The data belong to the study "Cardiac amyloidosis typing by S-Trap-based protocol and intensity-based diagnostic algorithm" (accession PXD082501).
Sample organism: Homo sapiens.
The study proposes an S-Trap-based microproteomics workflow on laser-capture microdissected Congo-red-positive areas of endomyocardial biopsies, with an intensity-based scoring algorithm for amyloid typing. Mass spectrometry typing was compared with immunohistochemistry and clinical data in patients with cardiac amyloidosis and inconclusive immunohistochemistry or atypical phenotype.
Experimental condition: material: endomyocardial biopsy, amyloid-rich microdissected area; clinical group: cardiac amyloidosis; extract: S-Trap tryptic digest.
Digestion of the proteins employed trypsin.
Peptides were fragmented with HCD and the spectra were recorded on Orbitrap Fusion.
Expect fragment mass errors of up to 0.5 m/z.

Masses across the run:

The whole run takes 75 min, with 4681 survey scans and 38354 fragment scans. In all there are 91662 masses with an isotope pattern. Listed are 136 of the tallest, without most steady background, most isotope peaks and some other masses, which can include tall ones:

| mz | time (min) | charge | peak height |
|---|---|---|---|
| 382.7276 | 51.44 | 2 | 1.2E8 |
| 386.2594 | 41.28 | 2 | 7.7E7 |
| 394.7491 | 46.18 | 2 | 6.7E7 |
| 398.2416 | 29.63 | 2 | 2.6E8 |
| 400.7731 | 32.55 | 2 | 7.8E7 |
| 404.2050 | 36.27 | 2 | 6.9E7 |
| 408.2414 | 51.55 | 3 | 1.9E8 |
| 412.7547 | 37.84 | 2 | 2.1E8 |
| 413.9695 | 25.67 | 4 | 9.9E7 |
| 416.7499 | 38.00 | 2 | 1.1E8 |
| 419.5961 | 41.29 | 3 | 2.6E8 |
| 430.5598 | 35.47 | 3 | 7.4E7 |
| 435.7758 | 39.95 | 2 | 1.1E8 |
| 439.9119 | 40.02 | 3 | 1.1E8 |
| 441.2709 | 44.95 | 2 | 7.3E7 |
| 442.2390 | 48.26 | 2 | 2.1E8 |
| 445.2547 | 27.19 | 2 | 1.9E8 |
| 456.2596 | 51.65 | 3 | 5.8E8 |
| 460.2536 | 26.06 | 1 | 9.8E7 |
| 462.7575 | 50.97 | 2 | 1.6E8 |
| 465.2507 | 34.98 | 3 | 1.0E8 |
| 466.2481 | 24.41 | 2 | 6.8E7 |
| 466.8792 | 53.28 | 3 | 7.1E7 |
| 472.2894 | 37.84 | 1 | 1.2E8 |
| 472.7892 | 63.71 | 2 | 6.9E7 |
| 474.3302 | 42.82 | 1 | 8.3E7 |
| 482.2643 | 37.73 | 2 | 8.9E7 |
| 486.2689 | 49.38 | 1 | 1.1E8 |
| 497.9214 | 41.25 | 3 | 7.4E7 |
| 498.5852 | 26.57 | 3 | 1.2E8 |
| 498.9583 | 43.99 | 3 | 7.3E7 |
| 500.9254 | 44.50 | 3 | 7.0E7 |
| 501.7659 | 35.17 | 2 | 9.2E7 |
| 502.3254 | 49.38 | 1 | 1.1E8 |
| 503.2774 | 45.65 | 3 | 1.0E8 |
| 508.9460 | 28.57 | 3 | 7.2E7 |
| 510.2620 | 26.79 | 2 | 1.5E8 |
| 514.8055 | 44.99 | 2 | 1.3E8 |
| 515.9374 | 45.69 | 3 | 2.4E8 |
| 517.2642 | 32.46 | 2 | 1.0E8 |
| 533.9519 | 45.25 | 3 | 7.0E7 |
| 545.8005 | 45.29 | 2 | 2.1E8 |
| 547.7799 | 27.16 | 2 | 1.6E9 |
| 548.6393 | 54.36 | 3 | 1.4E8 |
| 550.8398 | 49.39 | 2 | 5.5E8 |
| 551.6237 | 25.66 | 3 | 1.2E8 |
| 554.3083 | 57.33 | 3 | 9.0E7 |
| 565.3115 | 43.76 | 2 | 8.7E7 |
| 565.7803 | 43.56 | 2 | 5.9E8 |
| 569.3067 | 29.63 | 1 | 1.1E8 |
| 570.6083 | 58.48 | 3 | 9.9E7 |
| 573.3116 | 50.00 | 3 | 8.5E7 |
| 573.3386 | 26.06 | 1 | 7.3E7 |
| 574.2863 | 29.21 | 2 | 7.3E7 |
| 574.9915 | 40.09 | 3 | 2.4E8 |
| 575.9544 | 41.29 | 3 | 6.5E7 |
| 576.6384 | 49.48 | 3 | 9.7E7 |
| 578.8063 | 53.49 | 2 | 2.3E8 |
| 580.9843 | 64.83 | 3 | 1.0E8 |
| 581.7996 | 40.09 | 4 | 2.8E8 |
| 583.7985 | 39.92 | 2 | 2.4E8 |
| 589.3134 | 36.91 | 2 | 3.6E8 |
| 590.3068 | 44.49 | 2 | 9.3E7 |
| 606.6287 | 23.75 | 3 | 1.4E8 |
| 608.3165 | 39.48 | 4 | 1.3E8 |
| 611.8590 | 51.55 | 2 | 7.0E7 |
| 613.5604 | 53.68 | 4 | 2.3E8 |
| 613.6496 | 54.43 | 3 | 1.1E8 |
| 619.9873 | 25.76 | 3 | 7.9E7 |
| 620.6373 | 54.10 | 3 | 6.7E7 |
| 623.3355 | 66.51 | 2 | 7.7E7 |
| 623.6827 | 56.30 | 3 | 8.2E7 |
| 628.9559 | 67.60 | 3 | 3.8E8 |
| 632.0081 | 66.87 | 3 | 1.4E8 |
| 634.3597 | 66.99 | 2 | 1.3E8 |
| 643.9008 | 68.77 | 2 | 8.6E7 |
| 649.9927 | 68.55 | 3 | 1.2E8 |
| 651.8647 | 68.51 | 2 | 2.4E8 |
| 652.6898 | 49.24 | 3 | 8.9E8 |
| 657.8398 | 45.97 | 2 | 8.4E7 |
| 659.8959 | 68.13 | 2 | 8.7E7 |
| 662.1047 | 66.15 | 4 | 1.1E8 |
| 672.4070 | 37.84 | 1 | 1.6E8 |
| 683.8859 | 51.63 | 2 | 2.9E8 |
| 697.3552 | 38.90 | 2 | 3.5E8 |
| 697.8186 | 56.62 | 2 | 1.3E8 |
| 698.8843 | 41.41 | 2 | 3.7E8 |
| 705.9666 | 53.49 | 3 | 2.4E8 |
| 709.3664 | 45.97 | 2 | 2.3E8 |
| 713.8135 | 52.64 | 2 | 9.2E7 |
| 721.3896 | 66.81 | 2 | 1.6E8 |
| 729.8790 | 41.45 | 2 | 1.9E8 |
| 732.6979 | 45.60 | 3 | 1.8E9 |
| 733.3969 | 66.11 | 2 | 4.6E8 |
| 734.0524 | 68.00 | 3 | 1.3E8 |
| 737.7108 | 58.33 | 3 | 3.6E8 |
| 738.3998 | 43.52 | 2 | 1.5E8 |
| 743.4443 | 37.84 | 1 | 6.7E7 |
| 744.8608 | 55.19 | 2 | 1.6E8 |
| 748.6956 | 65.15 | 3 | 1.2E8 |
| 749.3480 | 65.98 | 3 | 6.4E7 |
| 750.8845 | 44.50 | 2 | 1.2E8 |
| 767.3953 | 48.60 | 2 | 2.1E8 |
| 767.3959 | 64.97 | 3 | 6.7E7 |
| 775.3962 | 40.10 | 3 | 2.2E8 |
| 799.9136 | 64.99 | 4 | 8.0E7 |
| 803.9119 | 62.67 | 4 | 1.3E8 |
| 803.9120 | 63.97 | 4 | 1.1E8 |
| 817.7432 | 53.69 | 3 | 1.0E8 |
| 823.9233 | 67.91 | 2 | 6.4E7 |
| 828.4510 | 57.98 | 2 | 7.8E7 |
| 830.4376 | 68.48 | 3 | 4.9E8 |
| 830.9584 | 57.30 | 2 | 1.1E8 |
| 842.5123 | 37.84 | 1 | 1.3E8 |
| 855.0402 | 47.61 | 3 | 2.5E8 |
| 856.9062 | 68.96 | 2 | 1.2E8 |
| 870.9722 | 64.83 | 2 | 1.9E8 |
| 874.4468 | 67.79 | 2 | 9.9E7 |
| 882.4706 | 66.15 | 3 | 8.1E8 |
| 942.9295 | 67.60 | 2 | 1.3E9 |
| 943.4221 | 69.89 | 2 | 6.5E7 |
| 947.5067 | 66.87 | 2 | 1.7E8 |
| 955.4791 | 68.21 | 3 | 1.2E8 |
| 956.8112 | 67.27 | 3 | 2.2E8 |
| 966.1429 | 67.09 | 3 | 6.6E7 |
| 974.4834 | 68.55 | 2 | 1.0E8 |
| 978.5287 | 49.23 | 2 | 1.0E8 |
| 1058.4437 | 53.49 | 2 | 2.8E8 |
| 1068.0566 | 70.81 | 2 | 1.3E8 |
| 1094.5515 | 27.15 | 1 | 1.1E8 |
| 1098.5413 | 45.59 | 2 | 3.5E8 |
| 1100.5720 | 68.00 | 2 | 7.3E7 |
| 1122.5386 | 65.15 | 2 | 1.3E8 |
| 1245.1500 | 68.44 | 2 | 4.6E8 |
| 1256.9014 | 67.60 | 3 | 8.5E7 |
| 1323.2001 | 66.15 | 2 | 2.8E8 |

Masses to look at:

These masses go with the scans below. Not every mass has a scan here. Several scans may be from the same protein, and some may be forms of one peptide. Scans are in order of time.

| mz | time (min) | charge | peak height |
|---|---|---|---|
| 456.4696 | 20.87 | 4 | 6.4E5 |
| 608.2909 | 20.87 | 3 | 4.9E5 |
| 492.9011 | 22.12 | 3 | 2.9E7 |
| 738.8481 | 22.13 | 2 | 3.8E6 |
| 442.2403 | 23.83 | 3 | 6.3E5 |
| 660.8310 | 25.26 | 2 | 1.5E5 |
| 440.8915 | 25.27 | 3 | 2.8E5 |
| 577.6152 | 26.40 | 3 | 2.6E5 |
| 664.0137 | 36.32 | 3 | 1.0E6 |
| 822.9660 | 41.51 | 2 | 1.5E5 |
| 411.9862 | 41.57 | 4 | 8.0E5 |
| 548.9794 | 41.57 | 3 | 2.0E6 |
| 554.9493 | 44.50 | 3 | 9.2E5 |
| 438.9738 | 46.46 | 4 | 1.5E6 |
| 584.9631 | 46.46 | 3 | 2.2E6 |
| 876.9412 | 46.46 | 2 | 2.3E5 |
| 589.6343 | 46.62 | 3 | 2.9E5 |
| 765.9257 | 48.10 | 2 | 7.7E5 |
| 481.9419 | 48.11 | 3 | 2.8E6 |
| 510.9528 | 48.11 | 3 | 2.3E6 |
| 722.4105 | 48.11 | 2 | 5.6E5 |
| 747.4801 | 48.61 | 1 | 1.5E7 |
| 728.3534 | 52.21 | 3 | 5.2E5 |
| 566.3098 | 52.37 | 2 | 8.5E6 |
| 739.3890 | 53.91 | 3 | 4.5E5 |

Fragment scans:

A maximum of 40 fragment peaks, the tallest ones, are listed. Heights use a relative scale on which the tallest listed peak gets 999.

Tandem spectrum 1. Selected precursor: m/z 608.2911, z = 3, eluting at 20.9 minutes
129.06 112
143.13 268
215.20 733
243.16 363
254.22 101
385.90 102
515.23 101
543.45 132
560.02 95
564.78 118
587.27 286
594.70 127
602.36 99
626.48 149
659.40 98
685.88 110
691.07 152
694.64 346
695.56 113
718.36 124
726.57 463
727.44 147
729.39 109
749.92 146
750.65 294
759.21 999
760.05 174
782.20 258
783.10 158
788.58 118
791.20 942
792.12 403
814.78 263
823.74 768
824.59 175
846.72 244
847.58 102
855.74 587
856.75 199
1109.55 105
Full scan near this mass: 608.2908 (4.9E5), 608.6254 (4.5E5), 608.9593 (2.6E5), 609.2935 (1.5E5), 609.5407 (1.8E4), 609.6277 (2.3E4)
Possible identities:
1. LEEAEK(me)AADESERGM(ox)K, medium
Protein: Tropomyosin alpha-1 chain (TPM1, P09493) (or a close relative), if the peptide is right
Matched peaks:
- 791.20: y14^2
- 215.20: a2
- 855.74: y15^2
- 726.57: y13^2
- 243.16: b2
- 691.07: y12^2
- 626.48: y11^2
- 594.70: b11^2
- 129.06: y1-18
- 1109.55: y10
- 254.22: y4^2
- 602.36: prec-18^3

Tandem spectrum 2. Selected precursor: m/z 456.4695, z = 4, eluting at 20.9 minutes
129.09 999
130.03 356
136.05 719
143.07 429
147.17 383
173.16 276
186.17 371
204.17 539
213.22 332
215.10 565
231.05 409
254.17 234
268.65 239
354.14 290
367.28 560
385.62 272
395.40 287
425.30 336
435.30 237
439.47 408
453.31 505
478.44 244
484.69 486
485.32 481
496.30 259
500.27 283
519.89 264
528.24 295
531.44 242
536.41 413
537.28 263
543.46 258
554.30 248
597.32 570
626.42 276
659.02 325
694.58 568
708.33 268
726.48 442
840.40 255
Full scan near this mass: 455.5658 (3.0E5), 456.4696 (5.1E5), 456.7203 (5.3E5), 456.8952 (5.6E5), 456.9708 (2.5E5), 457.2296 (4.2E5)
Possible identities:
1. LEEAEK(me)AADESERGM(ox)K, very low
Protein: Tropomyosin alpha-1 chain (TPM1, P09493) (or a close relative), if the peptide is right
Matched peaks:
- 129.09: y1-18
- 215.10: a2
- 484.69: y8^2 or y13^3
- 726.48: y13^2
- 147.17: y1
- 659.02: b12^2
- 354.14: b3-18
- 626.42: y11^2
- 519.89: y9^2
- 554.30: b5-18
- 254.17: y4^2

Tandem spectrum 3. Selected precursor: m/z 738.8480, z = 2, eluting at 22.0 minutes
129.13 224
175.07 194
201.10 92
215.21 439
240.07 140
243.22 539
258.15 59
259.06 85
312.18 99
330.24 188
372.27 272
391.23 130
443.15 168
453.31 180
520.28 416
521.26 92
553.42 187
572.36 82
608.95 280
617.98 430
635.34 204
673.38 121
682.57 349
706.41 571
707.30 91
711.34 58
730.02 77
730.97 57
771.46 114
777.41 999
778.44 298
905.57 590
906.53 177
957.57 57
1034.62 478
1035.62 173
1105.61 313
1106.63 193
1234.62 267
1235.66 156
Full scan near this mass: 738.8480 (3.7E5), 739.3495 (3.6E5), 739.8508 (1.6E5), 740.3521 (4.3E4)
Possible identities:
1. LEEAEKAADESER, high
Protein: Tropomyosin alpha-1 chain (TPM1, P09493) (or a close relative)
Matched peaks:
- 777.41: y7
- 905.57: y8
- 706.41: y6
- 243.22: b2
- 1034.62: y9
- 215.21: a2
- 617.98: y11^2
- 520.28: y4
- 682.57: y12^2
- 1105.61: y10
- 778.44: y7 13C
- 608.95: y11-18^2
- 372.27: b3
- 1234.62: y11
- 635.34: y5
- 175.07: y1
- 1106.63: y10 13C
- 553.42: y10^2
- 453.31: y8^2
- 906.53: y8 13C
- 1035.62: y9 13C
- 443.15: b4
- 1235.66: y11 13C
- 391.23: y3
- 673.38: y12-18^2
- 771.46: b7
- 521.26: y4 13C
- 707.30: y6 13C
- 572.36: b5
- 730.02: prec-18^2
- 957.57: b9

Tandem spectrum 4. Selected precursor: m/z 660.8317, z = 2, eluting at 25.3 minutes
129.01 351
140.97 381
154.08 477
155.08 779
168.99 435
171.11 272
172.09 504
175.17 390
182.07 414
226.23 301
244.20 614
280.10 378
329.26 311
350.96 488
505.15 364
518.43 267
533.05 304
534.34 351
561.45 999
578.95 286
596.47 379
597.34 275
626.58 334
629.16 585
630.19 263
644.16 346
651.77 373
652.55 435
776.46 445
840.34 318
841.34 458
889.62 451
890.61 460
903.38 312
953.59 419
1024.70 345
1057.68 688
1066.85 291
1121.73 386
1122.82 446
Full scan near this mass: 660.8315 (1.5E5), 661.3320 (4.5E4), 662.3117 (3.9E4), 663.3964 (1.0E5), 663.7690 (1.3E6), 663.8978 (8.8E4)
Possible identities:
1. QAPALSM(ox)TSSSPK, high
Protein: Nascent polypeptide-associated complex subunit alpha, muscle-specific form (NACA, E9PAV3)
Matched peaks:
- 561.45: y11^2
- 244.20: y2
- 172.09: a2
- 953.59: y9
- 182.07: b2-18
- 1121.73: y11
- 280.10: b3-17
- 651.77: prec-18^2
- 505.15: y5
- 1024.70: y10
- 840.34: y8
- 903.38: b9
- 226.23: y2-18

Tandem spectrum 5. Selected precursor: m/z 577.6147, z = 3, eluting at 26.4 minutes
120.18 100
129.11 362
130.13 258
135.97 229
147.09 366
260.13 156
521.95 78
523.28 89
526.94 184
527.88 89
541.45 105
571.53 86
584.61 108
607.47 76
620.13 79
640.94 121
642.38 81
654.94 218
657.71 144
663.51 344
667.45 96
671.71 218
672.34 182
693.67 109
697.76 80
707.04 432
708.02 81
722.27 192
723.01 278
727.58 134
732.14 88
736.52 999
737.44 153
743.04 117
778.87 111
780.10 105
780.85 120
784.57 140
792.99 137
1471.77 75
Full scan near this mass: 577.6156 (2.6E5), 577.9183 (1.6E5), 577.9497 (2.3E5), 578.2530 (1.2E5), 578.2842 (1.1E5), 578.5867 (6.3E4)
Possible identities:
1. YSQK(me)EDRYEEEIK, medium
2. YSQKE(me)DRYEEEIK, very low
The doubt is over which residue is modified.
Protein: Tropomyosin alpha-1 chain (TPM1, P09493), if the peptide is right
Matched peaks for the first candidate:
- 736.52: b11^2
- 147.09: y1
- 129.11: y1-18
- 135.97: imm Y
- 671.71: b10^2
- 260.13: y2
- 784.57: y12^2
- 792.99: b12^2
- 727.58: b11-18^2
- 541.45: y8^2
- 732.14: y11-18^2
- 607.47: b9^2
- 1471.77: b11

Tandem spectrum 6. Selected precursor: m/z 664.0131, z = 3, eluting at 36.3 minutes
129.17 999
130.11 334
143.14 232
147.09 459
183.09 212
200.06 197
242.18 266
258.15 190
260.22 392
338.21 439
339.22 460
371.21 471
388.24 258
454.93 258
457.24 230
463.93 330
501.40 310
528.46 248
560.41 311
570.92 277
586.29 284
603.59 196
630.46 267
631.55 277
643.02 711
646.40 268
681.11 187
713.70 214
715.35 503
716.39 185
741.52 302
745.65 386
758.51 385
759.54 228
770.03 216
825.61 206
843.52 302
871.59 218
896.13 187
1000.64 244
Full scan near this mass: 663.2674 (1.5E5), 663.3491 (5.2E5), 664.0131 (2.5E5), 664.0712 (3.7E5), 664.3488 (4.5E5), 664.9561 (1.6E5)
Possible identities:
1. AQK(me)DEEKM(ox)EIQEIQLK, medium
2. AQKD(me)EEKM(ox)EIQEIQLK, very low
The doubt is over which residue is modified.
Protein: Tropomyosin alpha-1 chain (TPM1, P09493)
Matched peaks for the first candidate:
- 129.17: y1-18
- 715.35: b6
- 371.21: y3-17
- 147.09: y1
- 260.22: y2
- 745.65: b12^2
- 758.51: y6
- 560.41: b9^2
- 501.40: y4
- 843.52: b7
- 586.29: b5
- 630.46: y5
- 242.18: y2-18
- 388.24: y3
- 1000.64: y8
- 457.24: b4
- 759.54: y6 13C
- 871.59: y7
- 183.09: b2-17
- 200.06: b2
- 896.13: y14^2
- 681.11: b11^2
- 716.39: b6 13C

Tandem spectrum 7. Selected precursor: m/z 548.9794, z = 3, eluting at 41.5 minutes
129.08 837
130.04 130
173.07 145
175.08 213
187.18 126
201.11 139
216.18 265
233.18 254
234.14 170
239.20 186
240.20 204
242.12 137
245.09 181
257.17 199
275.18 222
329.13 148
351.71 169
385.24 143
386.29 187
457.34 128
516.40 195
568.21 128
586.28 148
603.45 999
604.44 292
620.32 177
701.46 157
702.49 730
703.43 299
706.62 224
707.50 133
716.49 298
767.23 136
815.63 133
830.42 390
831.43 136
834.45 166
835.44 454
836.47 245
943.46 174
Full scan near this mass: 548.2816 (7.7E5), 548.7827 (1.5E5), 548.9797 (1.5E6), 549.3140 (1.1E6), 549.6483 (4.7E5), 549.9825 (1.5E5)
Possible identities:
1. SKQLEDELVSLQKK, high
Protein: Tropomyosin alpha-1 chain (TPM1, P09493)
Matched peaks:
- 603.45: y5
- 129.08: y1-18
- 702.49: y6
- 830.42: b7
- 703.43: y6 13C
- 604.44: y5 13C
- 216.18: b2
- 706.62: y12-18^2
- 275.18: y2
- 516.40: y4
- 386.29: y3-17
- 943.46: b8
- 701.46: b6
- 586.28: b5
- 831.43: b7 13C
- 815.63: y7
- 457.34: b4

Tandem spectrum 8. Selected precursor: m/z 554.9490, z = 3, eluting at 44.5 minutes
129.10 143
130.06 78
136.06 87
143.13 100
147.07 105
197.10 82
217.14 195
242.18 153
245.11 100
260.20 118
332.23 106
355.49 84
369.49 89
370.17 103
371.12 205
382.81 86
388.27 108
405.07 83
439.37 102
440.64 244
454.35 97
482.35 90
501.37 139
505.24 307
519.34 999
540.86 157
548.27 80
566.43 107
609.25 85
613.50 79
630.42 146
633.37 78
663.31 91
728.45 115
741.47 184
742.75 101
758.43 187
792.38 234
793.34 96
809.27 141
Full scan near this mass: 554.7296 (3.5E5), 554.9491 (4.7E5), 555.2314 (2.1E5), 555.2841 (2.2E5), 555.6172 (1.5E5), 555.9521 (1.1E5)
Possible identities: unassigned

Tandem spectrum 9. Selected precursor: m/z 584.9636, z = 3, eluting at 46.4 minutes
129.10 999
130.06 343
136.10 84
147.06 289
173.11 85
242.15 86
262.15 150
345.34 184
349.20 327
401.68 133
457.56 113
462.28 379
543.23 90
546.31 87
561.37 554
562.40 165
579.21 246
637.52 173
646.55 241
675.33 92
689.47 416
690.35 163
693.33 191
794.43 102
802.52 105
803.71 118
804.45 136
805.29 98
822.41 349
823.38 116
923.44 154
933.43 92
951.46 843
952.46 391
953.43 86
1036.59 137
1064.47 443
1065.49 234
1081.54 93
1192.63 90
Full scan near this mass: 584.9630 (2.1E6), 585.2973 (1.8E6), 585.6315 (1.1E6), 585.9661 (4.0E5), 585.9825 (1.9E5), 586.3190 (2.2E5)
Possible identities:
1. EDRYEEEIKVLSDK, high
Protein: Tropomyosin alpha-1 chain (TPM1, P09493)
Matched peaks:
- 129.10: y1-18
- 951.46: b7
- 561.37: y5
- 1064.47: b8
- 689.47: y6
- 952.46: b7 13C
- 462.28: y4
- 822.41: b6
- 349.20: y3
- 147.06: y1
- 579.21: prec-18^3
- 646.55: b10^2
- 1065.49: b8 13C
- 693.33: b5
- 345.34: y6^2
- 637.52: b10-18^2
- 562.40: y5 13C
- 690.35: y6 13C
- 262.15: y2
- 401.68: y7^2
- 823.38: b6 13C
- 802.52: y7
- 675.33: b5-18
- 933.43: b7-18
- 1192.63: b9
- 546.31: b4-18
- 136.10: imm Y

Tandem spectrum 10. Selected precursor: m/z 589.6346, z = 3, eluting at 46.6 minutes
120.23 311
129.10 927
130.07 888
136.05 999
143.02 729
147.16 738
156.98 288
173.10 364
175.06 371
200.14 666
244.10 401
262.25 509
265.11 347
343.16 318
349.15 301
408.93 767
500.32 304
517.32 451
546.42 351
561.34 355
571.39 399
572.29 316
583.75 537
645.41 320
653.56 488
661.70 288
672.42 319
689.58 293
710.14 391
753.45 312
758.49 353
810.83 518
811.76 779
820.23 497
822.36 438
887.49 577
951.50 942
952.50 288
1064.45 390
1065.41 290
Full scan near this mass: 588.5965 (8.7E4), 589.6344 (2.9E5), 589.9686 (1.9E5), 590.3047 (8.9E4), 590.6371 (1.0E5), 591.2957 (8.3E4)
Relative to scan 9, the neutral mass is about 14.01 Da heavier. The peaks in common include scan 9's b6, b8, y1, y2, y3 and y5. Moved by the same mass, divided by the ion's charge: that scan's b10^2 to 653.56, y7^2 to 408.93.
Possible identities:
1. EDRYEEEIK(me)VLSDK, medium
Protein: Tropomyosin alpha-1 chain (TPM1, P09493), if the peptide is right
Matched peaks:
- 136.05: imm Y
- 129.10: y1-18
- 408.93: y7^2
- 147.16: y1
- 583.75: prec-18^3
- 810.83: b13^2
- 262.25: y2
- 653.56: b10^2
- 822.36: b6
- 710.14: b11^2
- 1064.45: b8
- 561.34: y5
- 753.45: b12^2
- 349.15: y3
- 1065.41: b8 13C

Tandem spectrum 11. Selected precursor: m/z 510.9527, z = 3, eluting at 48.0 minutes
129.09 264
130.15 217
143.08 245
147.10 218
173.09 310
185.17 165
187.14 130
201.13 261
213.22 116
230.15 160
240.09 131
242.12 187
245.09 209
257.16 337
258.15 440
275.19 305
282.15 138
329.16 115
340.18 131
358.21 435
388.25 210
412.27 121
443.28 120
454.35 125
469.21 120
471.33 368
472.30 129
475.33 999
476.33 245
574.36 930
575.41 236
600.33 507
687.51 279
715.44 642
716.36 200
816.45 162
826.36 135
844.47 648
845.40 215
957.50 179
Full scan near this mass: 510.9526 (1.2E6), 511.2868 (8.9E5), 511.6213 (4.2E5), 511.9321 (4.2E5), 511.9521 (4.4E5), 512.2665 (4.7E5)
Possible identities:
1. SK(me)QLEDELVSLQK, fairly high
Protein: Tropomyosin alpha-1 chain (TPM1, P09493)
Matched peaks:
- 475.33: y4
- 574.36: y5
- 844.47: b7
- 715.44: b6
- 600.33: b5
- 258.15: y2-17
- 358.21: b3 or b6^2
- 471.33: b4
- 257.16: y2-18
- 275.19: y2
- 687.51: y6
- 129.09: y1-18
- 476.33: y4 13C
- 575.41: y5 13C
- 147.10: y1
- 845.40: b7 13C
- 388.25: y3
- 716.36: b6 13C
- 957.50: b8
- 816.45: y7
- 230.15: b2
- 826.36: b7-18
- 340.18: b3-18
- 472.30: b4 13C
- 454.35: b4-17
- 443.28: a4
- 213.22: b2-17

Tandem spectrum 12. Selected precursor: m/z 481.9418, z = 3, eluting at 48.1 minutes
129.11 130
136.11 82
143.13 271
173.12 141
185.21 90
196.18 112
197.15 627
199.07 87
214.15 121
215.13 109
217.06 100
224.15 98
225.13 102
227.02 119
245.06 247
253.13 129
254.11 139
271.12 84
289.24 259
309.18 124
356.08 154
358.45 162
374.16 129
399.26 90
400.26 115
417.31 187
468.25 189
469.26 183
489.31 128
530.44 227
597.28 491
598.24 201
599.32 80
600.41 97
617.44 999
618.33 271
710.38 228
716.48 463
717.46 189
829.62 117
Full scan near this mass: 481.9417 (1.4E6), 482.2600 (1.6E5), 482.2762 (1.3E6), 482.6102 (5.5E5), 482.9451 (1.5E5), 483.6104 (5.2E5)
Possible identities:
1. QLEDELVSLQKK(me), low
2. QLEDELVSLQK(me)K, very low
The doubt is over which residue is modified.
Protein: Tropomyosin alpha-1 chain (TPM1, P09493)
Matched peaks for the first candidate:
- 617.44: y5
- 597.28: b5-18
- 716.48: y6
- 618.33: y5 13C
- 143.13: y1-18
- 289.24: y2
- 710.38: b6-18
- 530.44: y4
- 717.46: y6 13C
- 468.25: b4-18
- 417.31: y3
- 309.18: y5^2
- 214.15: a2
- 829.62: y7
- 400.26: y3-17
- 225.13: b2-17
- 224.15: b2-18
- 600.41: y5-17
- 399.26: y3-18

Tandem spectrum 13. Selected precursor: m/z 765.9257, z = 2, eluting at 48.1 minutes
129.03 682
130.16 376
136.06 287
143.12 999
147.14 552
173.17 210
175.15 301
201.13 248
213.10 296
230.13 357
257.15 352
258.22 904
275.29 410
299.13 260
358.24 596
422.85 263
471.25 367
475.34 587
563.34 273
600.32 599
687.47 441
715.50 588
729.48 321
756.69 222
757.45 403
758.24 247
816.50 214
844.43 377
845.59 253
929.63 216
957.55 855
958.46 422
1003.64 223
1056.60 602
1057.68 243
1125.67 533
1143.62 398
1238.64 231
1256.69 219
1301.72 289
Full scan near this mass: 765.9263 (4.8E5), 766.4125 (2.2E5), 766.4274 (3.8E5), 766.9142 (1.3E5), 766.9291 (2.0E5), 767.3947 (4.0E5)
The same neutral mass as scan 11, in a different charge state and at about the same time. The peaks in common include scan 11's b6, b7, b8, y1, y2, y4, y6 and y7.
Possible identities:
1. SK(me)QLEDELVSLQK, fairly high
Protein: Tropomyosin alpha-1 chain (TPM1, P09493)
Matched peaks:
- 258.22: y2-17
- 957.55: b8
- 129.03: y1-18
- 1056.60: b9
- 600.32: b5
- 358.24: b3
- 715.50: b6
- 475.34: y4
- 147.14: y1
- 687.47: y6
- 958.46: b8 13C
- 275.29: y2
- 1143.62: b10
- 844.43: b7
- 471.25: b4
- 230.13: b2
- 257.15: y2-18
- 213.10: b2-17
- 1301.72: y11
- 563.34: b10-18^2
- 422.85: b7^2
- 845.59: b7 13C
- 1057.68: b9 13C
- 1238.64: b11-18
- 1256.69: b11
- 816.50: y7

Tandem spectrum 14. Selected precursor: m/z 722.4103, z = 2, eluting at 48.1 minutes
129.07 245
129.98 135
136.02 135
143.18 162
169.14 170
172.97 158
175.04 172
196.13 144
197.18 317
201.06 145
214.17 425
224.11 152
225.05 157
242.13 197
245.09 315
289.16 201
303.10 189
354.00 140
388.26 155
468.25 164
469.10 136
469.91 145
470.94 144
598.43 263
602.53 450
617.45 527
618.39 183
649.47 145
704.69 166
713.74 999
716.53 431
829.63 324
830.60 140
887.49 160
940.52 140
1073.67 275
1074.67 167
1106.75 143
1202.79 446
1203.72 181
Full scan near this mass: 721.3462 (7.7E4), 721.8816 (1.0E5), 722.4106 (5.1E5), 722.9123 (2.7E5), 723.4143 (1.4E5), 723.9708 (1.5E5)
Possible identities:
1. QLEDELVSLQK(me)K, low
2. QLEDELVSLQKK(me), very low
The doubt is over which residue is modified.
Protein: Tropomyosin alpha-1 chain (TPM1, P09493)
Matched peaks for the first candidate:
- 713.74: prec-18^2
- 617.45: y5
- 1202.79: y10
- 716.53: y6
- 214.17: a2
- 829.63: y7
- 1073.67: y9
- 129.07: y1-18
- 289.16: y2
- 242.13: b2
- 618.39: y5 13C
- 1203.72: y10 13C
- 1074.67: y9 13C
- 468.25: b4-18
- 225.05: b2-17
- 224.11: b2-18
- 649.47: b11^2 or y11-18^2
- 830.60: y7 13C

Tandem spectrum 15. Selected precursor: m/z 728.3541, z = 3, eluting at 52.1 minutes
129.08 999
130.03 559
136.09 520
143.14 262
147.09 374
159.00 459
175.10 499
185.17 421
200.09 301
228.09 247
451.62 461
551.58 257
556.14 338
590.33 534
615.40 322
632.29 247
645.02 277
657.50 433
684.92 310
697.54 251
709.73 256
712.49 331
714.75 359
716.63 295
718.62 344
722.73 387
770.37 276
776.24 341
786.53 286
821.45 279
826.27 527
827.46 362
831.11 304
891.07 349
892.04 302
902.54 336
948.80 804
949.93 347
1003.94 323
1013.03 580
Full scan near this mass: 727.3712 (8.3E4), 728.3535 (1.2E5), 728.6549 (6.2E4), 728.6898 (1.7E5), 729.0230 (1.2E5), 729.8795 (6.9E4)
Possible identities:
1. GTEDELDK(me)YSEALKDAQEK, medium
2. GTEDELDKYSE(me)ALKDAQEK, very low
The doubt is over which residue is modified.
Protein: Tropomyosin alpha-1 chain (TPM1, P09493) (or a close relative), if the peptide is right
Matched peaks for the first candidate:
- 129.08: y1-18
- 948.80: y16^2
- 1013.03: y17^2
- 590.33: y5
- 136.09: imm Y
- 159.00: b2
- 722.73: prec-18^3
- 147.09: y1
- 718.62: y6
- 902.54: y8 or b8
- 712.49: y12^2
- 645.02: b6
- 770.37: y13^2
- 551.58: y14^3 or y10-17^2
- 709.73: y18^3
- 632.29: b11-18^2 or y11-18^2

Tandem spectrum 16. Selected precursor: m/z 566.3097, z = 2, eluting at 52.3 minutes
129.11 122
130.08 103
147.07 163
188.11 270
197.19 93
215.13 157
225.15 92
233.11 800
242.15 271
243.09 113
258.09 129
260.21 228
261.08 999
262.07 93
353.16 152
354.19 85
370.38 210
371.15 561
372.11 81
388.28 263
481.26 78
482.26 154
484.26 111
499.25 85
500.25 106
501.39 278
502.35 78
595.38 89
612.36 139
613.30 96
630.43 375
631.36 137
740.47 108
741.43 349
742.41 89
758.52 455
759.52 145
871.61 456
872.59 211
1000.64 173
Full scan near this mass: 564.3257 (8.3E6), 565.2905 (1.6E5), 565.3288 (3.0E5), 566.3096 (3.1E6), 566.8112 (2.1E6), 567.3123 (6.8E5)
Possible identities:
1. MELQEIQLK, low
2. MEIQEIQLK, low
These differ only by I and L, which have the same mass.
Protein: Tropomyosin alpha-1 chain (TPM1, P09493) (or a close relative)
Matched peaks for the first candidate:
- 261.08: b2
- 233.11: a2
- 871.61: y7
- 758.52: y6
- 630.43: y5
- 741.43: y6-17
- 501.39: y4
- 242.15: y2-18
- 388.28: y3
- 260.21: y2
- 872.59: y7 13C
- 370.38: y3-18
- 1000.64: y8
- 147.07: y1
- 759.52: y6 13C
- 631.36: b5
- 129.11: y1-18
- 484.26: b4-18
- 740.47: y6-18
- 742.41: y6-17 13C

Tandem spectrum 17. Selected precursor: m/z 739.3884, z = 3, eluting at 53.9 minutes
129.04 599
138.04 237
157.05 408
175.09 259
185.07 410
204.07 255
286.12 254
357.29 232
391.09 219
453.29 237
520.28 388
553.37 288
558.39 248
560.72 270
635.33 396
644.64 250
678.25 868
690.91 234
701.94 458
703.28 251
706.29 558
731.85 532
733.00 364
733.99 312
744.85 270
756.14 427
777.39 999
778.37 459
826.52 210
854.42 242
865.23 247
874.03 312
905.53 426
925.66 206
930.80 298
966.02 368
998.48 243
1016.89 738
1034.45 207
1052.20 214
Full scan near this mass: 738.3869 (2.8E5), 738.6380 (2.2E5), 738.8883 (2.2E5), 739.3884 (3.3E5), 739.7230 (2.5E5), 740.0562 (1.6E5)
Relative to scan 3, the neutral mass is about 739.46 Da heavier. Shared peaks include scan 3's y3, y4, y5, y6, y7, y8, y9 and y10^2. Moved by the same mass, divided by the ion's charge: that scan's y12^2 to 1052.20 (y19^2 here).
Possible identities:
1. LATALQK(me)LEEAEKAADESER, medium
2. LATALQKLEE(me)AEKAADESER, very low
3. LATALQKLE(me)EAEKAADESER, very low
The doubt is over which residue is modified.
Protein: Tropomyosin alpha-1 chain (TPM1, P09493) (or a close relative)
Matched peaks for the first candidate:
- 777.39: y7
- 678.25: y18^3
- 1016.89: y18^2
- 706.29: y6
- 778.37: y7 13C
- 701.94: y19^3
- 756.14: b14^2
- 905.53: y8
- 185.07: b2
- 157.05: y1-18 or a2
- 635.33: y5
- 520.28: y4
- 966.02: y17^2
- 874.03: y15^2
- 930.80: y16^2
- 553.37: y10^2
- 175.09: y1
- 286.12: b3 or y2-18
- 644.64: y17^3
- 453.29: y8^2 or b5-17
- 357.29: b4
- 391.09: y3
- 1052.20: y19^2
- 1034.45: y9

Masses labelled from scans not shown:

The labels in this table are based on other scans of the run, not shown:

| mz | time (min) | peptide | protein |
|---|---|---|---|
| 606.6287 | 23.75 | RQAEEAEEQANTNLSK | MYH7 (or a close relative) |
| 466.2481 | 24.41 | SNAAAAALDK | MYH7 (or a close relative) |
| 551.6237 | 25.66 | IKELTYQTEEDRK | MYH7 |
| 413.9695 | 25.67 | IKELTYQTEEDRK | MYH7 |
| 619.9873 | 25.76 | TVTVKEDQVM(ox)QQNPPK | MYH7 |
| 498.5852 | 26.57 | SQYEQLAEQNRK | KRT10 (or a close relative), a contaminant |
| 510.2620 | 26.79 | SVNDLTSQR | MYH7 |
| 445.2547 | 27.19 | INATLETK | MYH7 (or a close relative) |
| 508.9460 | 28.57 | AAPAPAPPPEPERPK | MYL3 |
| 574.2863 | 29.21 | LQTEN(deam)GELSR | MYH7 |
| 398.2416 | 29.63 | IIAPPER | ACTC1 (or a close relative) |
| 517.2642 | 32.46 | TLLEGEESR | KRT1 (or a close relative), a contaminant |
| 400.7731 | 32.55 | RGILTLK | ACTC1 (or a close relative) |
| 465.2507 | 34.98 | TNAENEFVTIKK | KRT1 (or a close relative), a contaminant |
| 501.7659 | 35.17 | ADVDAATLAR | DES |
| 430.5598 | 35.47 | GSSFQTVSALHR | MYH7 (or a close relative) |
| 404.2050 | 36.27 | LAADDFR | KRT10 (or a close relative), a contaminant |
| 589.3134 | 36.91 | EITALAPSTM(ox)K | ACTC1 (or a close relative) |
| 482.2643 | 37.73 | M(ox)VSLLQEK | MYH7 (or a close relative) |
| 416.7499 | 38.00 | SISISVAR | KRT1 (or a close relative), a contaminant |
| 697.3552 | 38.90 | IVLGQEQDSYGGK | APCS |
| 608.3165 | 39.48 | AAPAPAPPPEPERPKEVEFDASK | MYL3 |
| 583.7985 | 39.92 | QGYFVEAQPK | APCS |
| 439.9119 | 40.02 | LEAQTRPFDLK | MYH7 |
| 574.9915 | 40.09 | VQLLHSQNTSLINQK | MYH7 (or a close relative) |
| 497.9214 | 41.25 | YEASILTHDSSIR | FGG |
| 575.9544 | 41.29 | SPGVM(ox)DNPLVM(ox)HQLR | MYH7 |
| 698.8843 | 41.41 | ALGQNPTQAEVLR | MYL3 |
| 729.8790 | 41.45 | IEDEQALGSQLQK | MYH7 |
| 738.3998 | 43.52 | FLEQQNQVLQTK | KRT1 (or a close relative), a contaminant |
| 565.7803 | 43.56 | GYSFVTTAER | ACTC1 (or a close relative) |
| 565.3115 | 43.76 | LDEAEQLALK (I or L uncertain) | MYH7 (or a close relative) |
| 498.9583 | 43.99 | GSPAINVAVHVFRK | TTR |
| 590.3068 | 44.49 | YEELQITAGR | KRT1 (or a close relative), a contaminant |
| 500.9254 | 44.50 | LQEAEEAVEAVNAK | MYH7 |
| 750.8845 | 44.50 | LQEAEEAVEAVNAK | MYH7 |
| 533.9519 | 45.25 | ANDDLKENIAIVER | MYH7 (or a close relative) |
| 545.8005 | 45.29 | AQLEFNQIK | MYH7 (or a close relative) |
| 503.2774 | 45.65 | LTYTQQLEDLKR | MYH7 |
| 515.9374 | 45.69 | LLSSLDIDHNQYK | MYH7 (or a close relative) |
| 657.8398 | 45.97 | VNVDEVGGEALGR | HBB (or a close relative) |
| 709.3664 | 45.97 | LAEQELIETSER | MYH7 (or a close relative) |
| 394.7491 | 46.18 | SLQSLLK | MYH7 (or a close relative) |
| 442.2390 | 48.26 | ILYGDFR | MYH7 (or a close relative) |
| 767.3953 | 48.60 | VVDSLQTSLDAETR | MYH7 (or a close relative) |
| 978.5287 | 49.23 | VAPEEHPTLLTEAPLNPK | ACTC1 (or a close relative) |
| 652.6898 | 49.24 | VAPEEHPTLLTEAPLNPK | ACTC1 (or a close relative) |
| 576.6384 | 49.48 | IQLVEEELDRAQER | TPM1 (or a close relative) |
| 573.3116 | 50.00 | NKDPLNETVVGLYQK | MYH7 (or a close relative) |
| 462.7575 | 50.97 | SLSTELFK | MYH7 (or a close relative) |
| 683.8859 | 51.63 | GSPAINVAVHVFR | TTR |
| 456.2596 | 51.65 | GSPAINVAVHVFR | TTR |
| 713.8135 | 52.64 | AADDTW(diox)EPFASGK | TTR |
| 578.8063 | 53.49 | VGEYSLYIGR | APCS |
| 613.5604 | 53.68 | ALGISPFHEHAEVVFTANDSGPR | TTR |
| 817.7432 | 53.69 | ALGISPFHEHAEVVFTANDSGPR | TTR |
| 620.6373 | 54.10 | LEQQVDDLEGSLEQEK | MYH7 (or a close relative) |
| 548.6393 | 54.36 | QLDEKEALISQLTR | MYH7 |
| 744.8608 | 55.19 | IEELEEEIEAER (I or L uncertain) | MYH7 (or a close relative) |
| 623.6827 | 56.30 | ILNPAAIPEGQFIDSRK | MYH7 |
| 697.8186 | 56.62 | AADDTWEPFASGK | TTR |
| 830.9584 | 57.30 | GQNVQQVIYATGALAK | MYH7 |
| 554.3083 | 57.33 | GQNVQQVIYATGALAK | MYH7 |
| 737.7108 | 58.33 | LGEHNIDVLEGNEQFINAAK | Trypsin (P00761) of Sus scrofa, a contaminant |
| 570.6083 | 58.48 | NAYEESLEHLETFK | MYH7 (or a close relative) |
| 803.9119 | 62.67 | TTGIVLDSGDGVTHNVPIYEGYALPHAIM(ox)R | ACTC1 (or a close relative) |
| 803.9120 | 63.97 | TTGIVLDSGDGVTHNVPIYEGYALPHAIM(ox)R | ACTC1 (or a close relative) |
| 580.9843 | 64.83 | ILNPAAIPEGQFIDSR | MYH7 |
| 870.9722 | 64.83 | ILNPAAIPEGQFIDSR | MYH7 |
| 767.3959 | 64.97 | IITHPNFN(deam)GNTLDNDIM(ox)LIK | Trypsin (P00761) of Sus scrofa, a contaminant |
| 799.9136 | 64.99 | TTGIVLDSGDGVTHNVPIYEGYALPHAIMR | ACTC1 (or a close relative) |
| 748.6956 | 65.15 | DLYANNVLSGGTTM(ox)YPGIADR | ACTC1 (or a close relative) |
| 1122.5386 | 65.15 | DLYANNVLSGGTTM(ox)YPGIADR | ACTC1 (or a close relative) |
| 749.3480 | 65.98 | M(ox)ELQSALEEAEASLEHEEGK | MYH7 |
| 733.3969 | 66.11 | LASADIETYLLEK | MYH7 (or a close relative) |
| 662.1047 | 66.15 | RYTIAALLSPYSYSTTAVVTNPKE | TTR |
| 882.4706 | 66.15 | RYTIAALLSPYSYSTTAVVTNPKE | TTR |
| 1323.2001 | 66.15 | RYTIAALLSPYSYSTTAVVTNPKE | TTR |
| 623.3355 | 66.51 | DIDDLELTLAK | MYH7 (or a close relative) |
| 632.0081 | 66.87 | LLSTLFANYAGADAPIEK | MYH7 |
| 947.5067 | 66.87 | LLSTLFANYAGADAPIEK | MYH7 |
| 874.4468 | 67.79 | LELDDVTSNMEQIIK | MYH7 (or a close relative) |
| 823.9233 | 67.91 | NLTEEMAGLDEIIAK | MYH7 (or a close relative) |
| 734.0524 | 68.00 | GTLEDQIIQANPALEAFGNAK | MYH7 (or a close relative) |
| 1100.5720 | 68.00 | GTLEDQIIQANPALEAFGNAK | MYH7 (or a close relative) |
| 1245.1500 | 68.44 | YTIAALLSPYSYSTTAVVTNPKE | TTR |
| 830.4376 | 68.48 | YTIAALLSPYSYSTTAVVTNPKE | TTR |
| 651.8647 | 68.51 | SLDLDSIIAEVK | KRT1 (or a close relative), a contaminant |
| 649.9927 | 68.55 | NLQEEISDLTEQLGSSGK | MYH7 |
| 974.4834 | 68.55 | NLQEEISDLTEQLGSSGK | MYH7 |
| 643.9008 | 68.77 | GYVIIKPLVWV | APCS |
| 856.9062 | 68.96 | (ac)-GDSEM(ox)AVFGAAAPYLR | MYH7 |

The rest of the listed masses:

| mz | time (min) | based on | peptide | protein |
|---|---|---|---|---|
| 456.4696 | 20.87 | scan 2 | LEEAEK(me)AADESERGM(ox)K (only a guess) | TPM1 (or a close relative), if the peptide is right |
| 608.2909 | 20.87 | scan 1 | LEEAEK(me)AADESERGM(ox)K (uncertain) | TPM1 (or a close relative), if the peptide is right |
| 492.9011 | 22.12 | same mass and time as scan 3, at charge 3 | LEEAEKAADESER | TPM1 (or a close relative) |
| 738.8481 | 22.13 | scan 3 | LEEAEKAADESER | TPM1 (or a close relative) |
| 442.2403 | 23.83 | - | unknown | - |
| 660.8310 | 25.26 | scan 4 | QAPALSM(ox)TSSSPK | NACA |
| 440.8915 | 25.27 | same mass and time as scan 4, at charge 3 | QAPALSM(ox)TSSSPK | NACA |
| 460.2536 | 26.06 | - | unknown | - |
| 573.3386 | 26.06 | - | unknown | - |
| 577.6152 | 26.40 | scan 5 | YSQK(me)EDRYEEEIK (uncertain) | TPM1, if the peptide is right |
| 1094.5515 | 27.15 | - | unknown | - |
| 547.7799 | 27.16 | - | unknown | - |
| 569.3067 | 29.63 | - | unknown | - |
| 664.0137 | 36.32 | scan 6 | AQK(me)DEEKM(ox)EIQEIQLK (site uncertain) | TPM1 |
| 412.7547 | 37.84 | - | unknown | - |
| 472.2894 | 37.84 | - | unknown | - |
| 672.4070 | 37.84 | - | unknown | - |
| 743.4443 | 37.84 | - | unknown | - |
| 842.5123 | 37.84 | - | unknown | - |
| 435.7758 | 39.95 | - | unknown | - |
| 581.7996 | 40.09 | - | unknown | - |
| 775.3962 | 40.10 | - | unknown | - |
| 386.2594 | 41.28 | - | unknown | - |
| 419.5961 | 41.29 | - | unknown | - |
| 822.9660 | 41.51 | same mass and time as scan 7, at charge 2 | SKQLEDELVSLQKK | TPM1 |
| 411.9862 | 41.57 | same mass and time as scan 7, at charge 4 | SKQLEDELVSLQKK | TPM1 |
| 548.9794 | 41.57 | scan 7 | SKQLEDELVSLQKK | TPM1 |
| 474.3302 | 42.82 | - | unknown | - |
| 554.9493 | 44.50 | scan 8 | unknown | - |
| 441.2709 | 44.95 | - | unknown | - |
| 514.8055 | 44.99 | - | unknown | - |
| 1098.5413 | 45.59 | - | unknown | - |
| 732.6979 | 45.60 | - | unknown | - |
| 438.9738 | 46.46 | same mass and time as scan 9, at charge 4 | EDRYEEEIKVLSDK | TPM1 |
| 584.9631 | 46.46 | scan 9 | EDRYEEEIKVLSDK | TPM1 |
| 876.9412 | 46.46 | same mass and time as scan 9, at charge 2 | EDRYEEEIKVLSDK | TPM1 |
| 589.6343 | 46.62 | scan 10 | EDRYEEEIK(me)VLSDK (uncertain) | TPM1, if the peptide is right |
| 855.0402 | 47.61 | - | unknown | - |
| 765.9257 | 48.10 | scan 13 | SK(me)QLEDELVSLQK | TPM1 |
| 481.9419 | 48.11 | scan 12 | QLEDELVSLQKK(me) (site uncertain) | TPM1 |
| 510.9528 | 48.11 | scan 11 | SK(me)QLEDELVSLQK | TPM1 |
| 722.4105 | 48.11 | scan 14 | QLEDELVSLQK(me)K (site uncertain) | TPM1 |
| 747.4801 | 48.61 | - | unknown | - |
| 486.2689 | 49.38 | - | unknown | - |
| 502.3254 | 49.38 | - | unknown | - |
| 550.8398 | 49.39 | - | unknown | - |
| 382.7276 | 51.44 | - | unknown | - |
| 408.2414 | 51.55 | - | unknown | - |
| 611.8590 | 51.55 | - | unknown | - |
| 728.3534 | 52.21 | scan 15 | GTEDELDK(me)YSEALKDAQEK (uncertain) | TPM1 (or a close relative), if the peptide is right |
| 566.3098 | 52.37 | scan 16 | MELQEIQLK (I or L uncertain) | TPM1 (or a close relative) |
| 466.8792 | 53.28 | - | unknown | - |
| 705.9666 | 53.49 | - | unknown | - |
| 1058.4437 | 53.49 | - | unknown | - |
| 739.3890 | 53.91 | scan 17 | LATALQK(me)LEEAEKAADESER (site uncertain) | TPM1 (or a close relative) |
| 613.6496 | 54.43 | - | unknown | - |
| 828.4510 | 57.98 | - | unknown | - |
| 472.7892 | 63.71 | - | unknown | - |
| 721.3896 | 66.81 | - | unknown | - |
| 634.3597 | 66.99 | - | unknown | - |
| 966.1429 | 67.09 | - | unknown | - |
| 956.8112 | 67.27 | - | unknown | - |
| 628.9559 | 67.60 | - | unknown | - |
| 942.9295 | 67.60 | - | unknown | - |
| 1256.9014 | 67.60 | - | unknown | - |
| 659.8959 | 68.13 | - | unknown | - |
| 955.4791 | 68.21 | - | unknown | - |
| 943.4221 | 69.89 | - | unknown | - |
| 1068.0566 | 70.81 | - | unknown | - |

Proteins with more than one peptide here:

- Scans 3, 6, 7, 9, 11, 12, 13, 14, 16 and 17: 8 peptides of Tropomyosin alpha-1 chain (TPM1, P09493). These scans cover residues 36-49, 106-125, 134-149 and 218-231 of its 284 residues. 3 of the peptides could also come from a close relative. Scans 1, 2, 5, 10 and 15 may belong here too.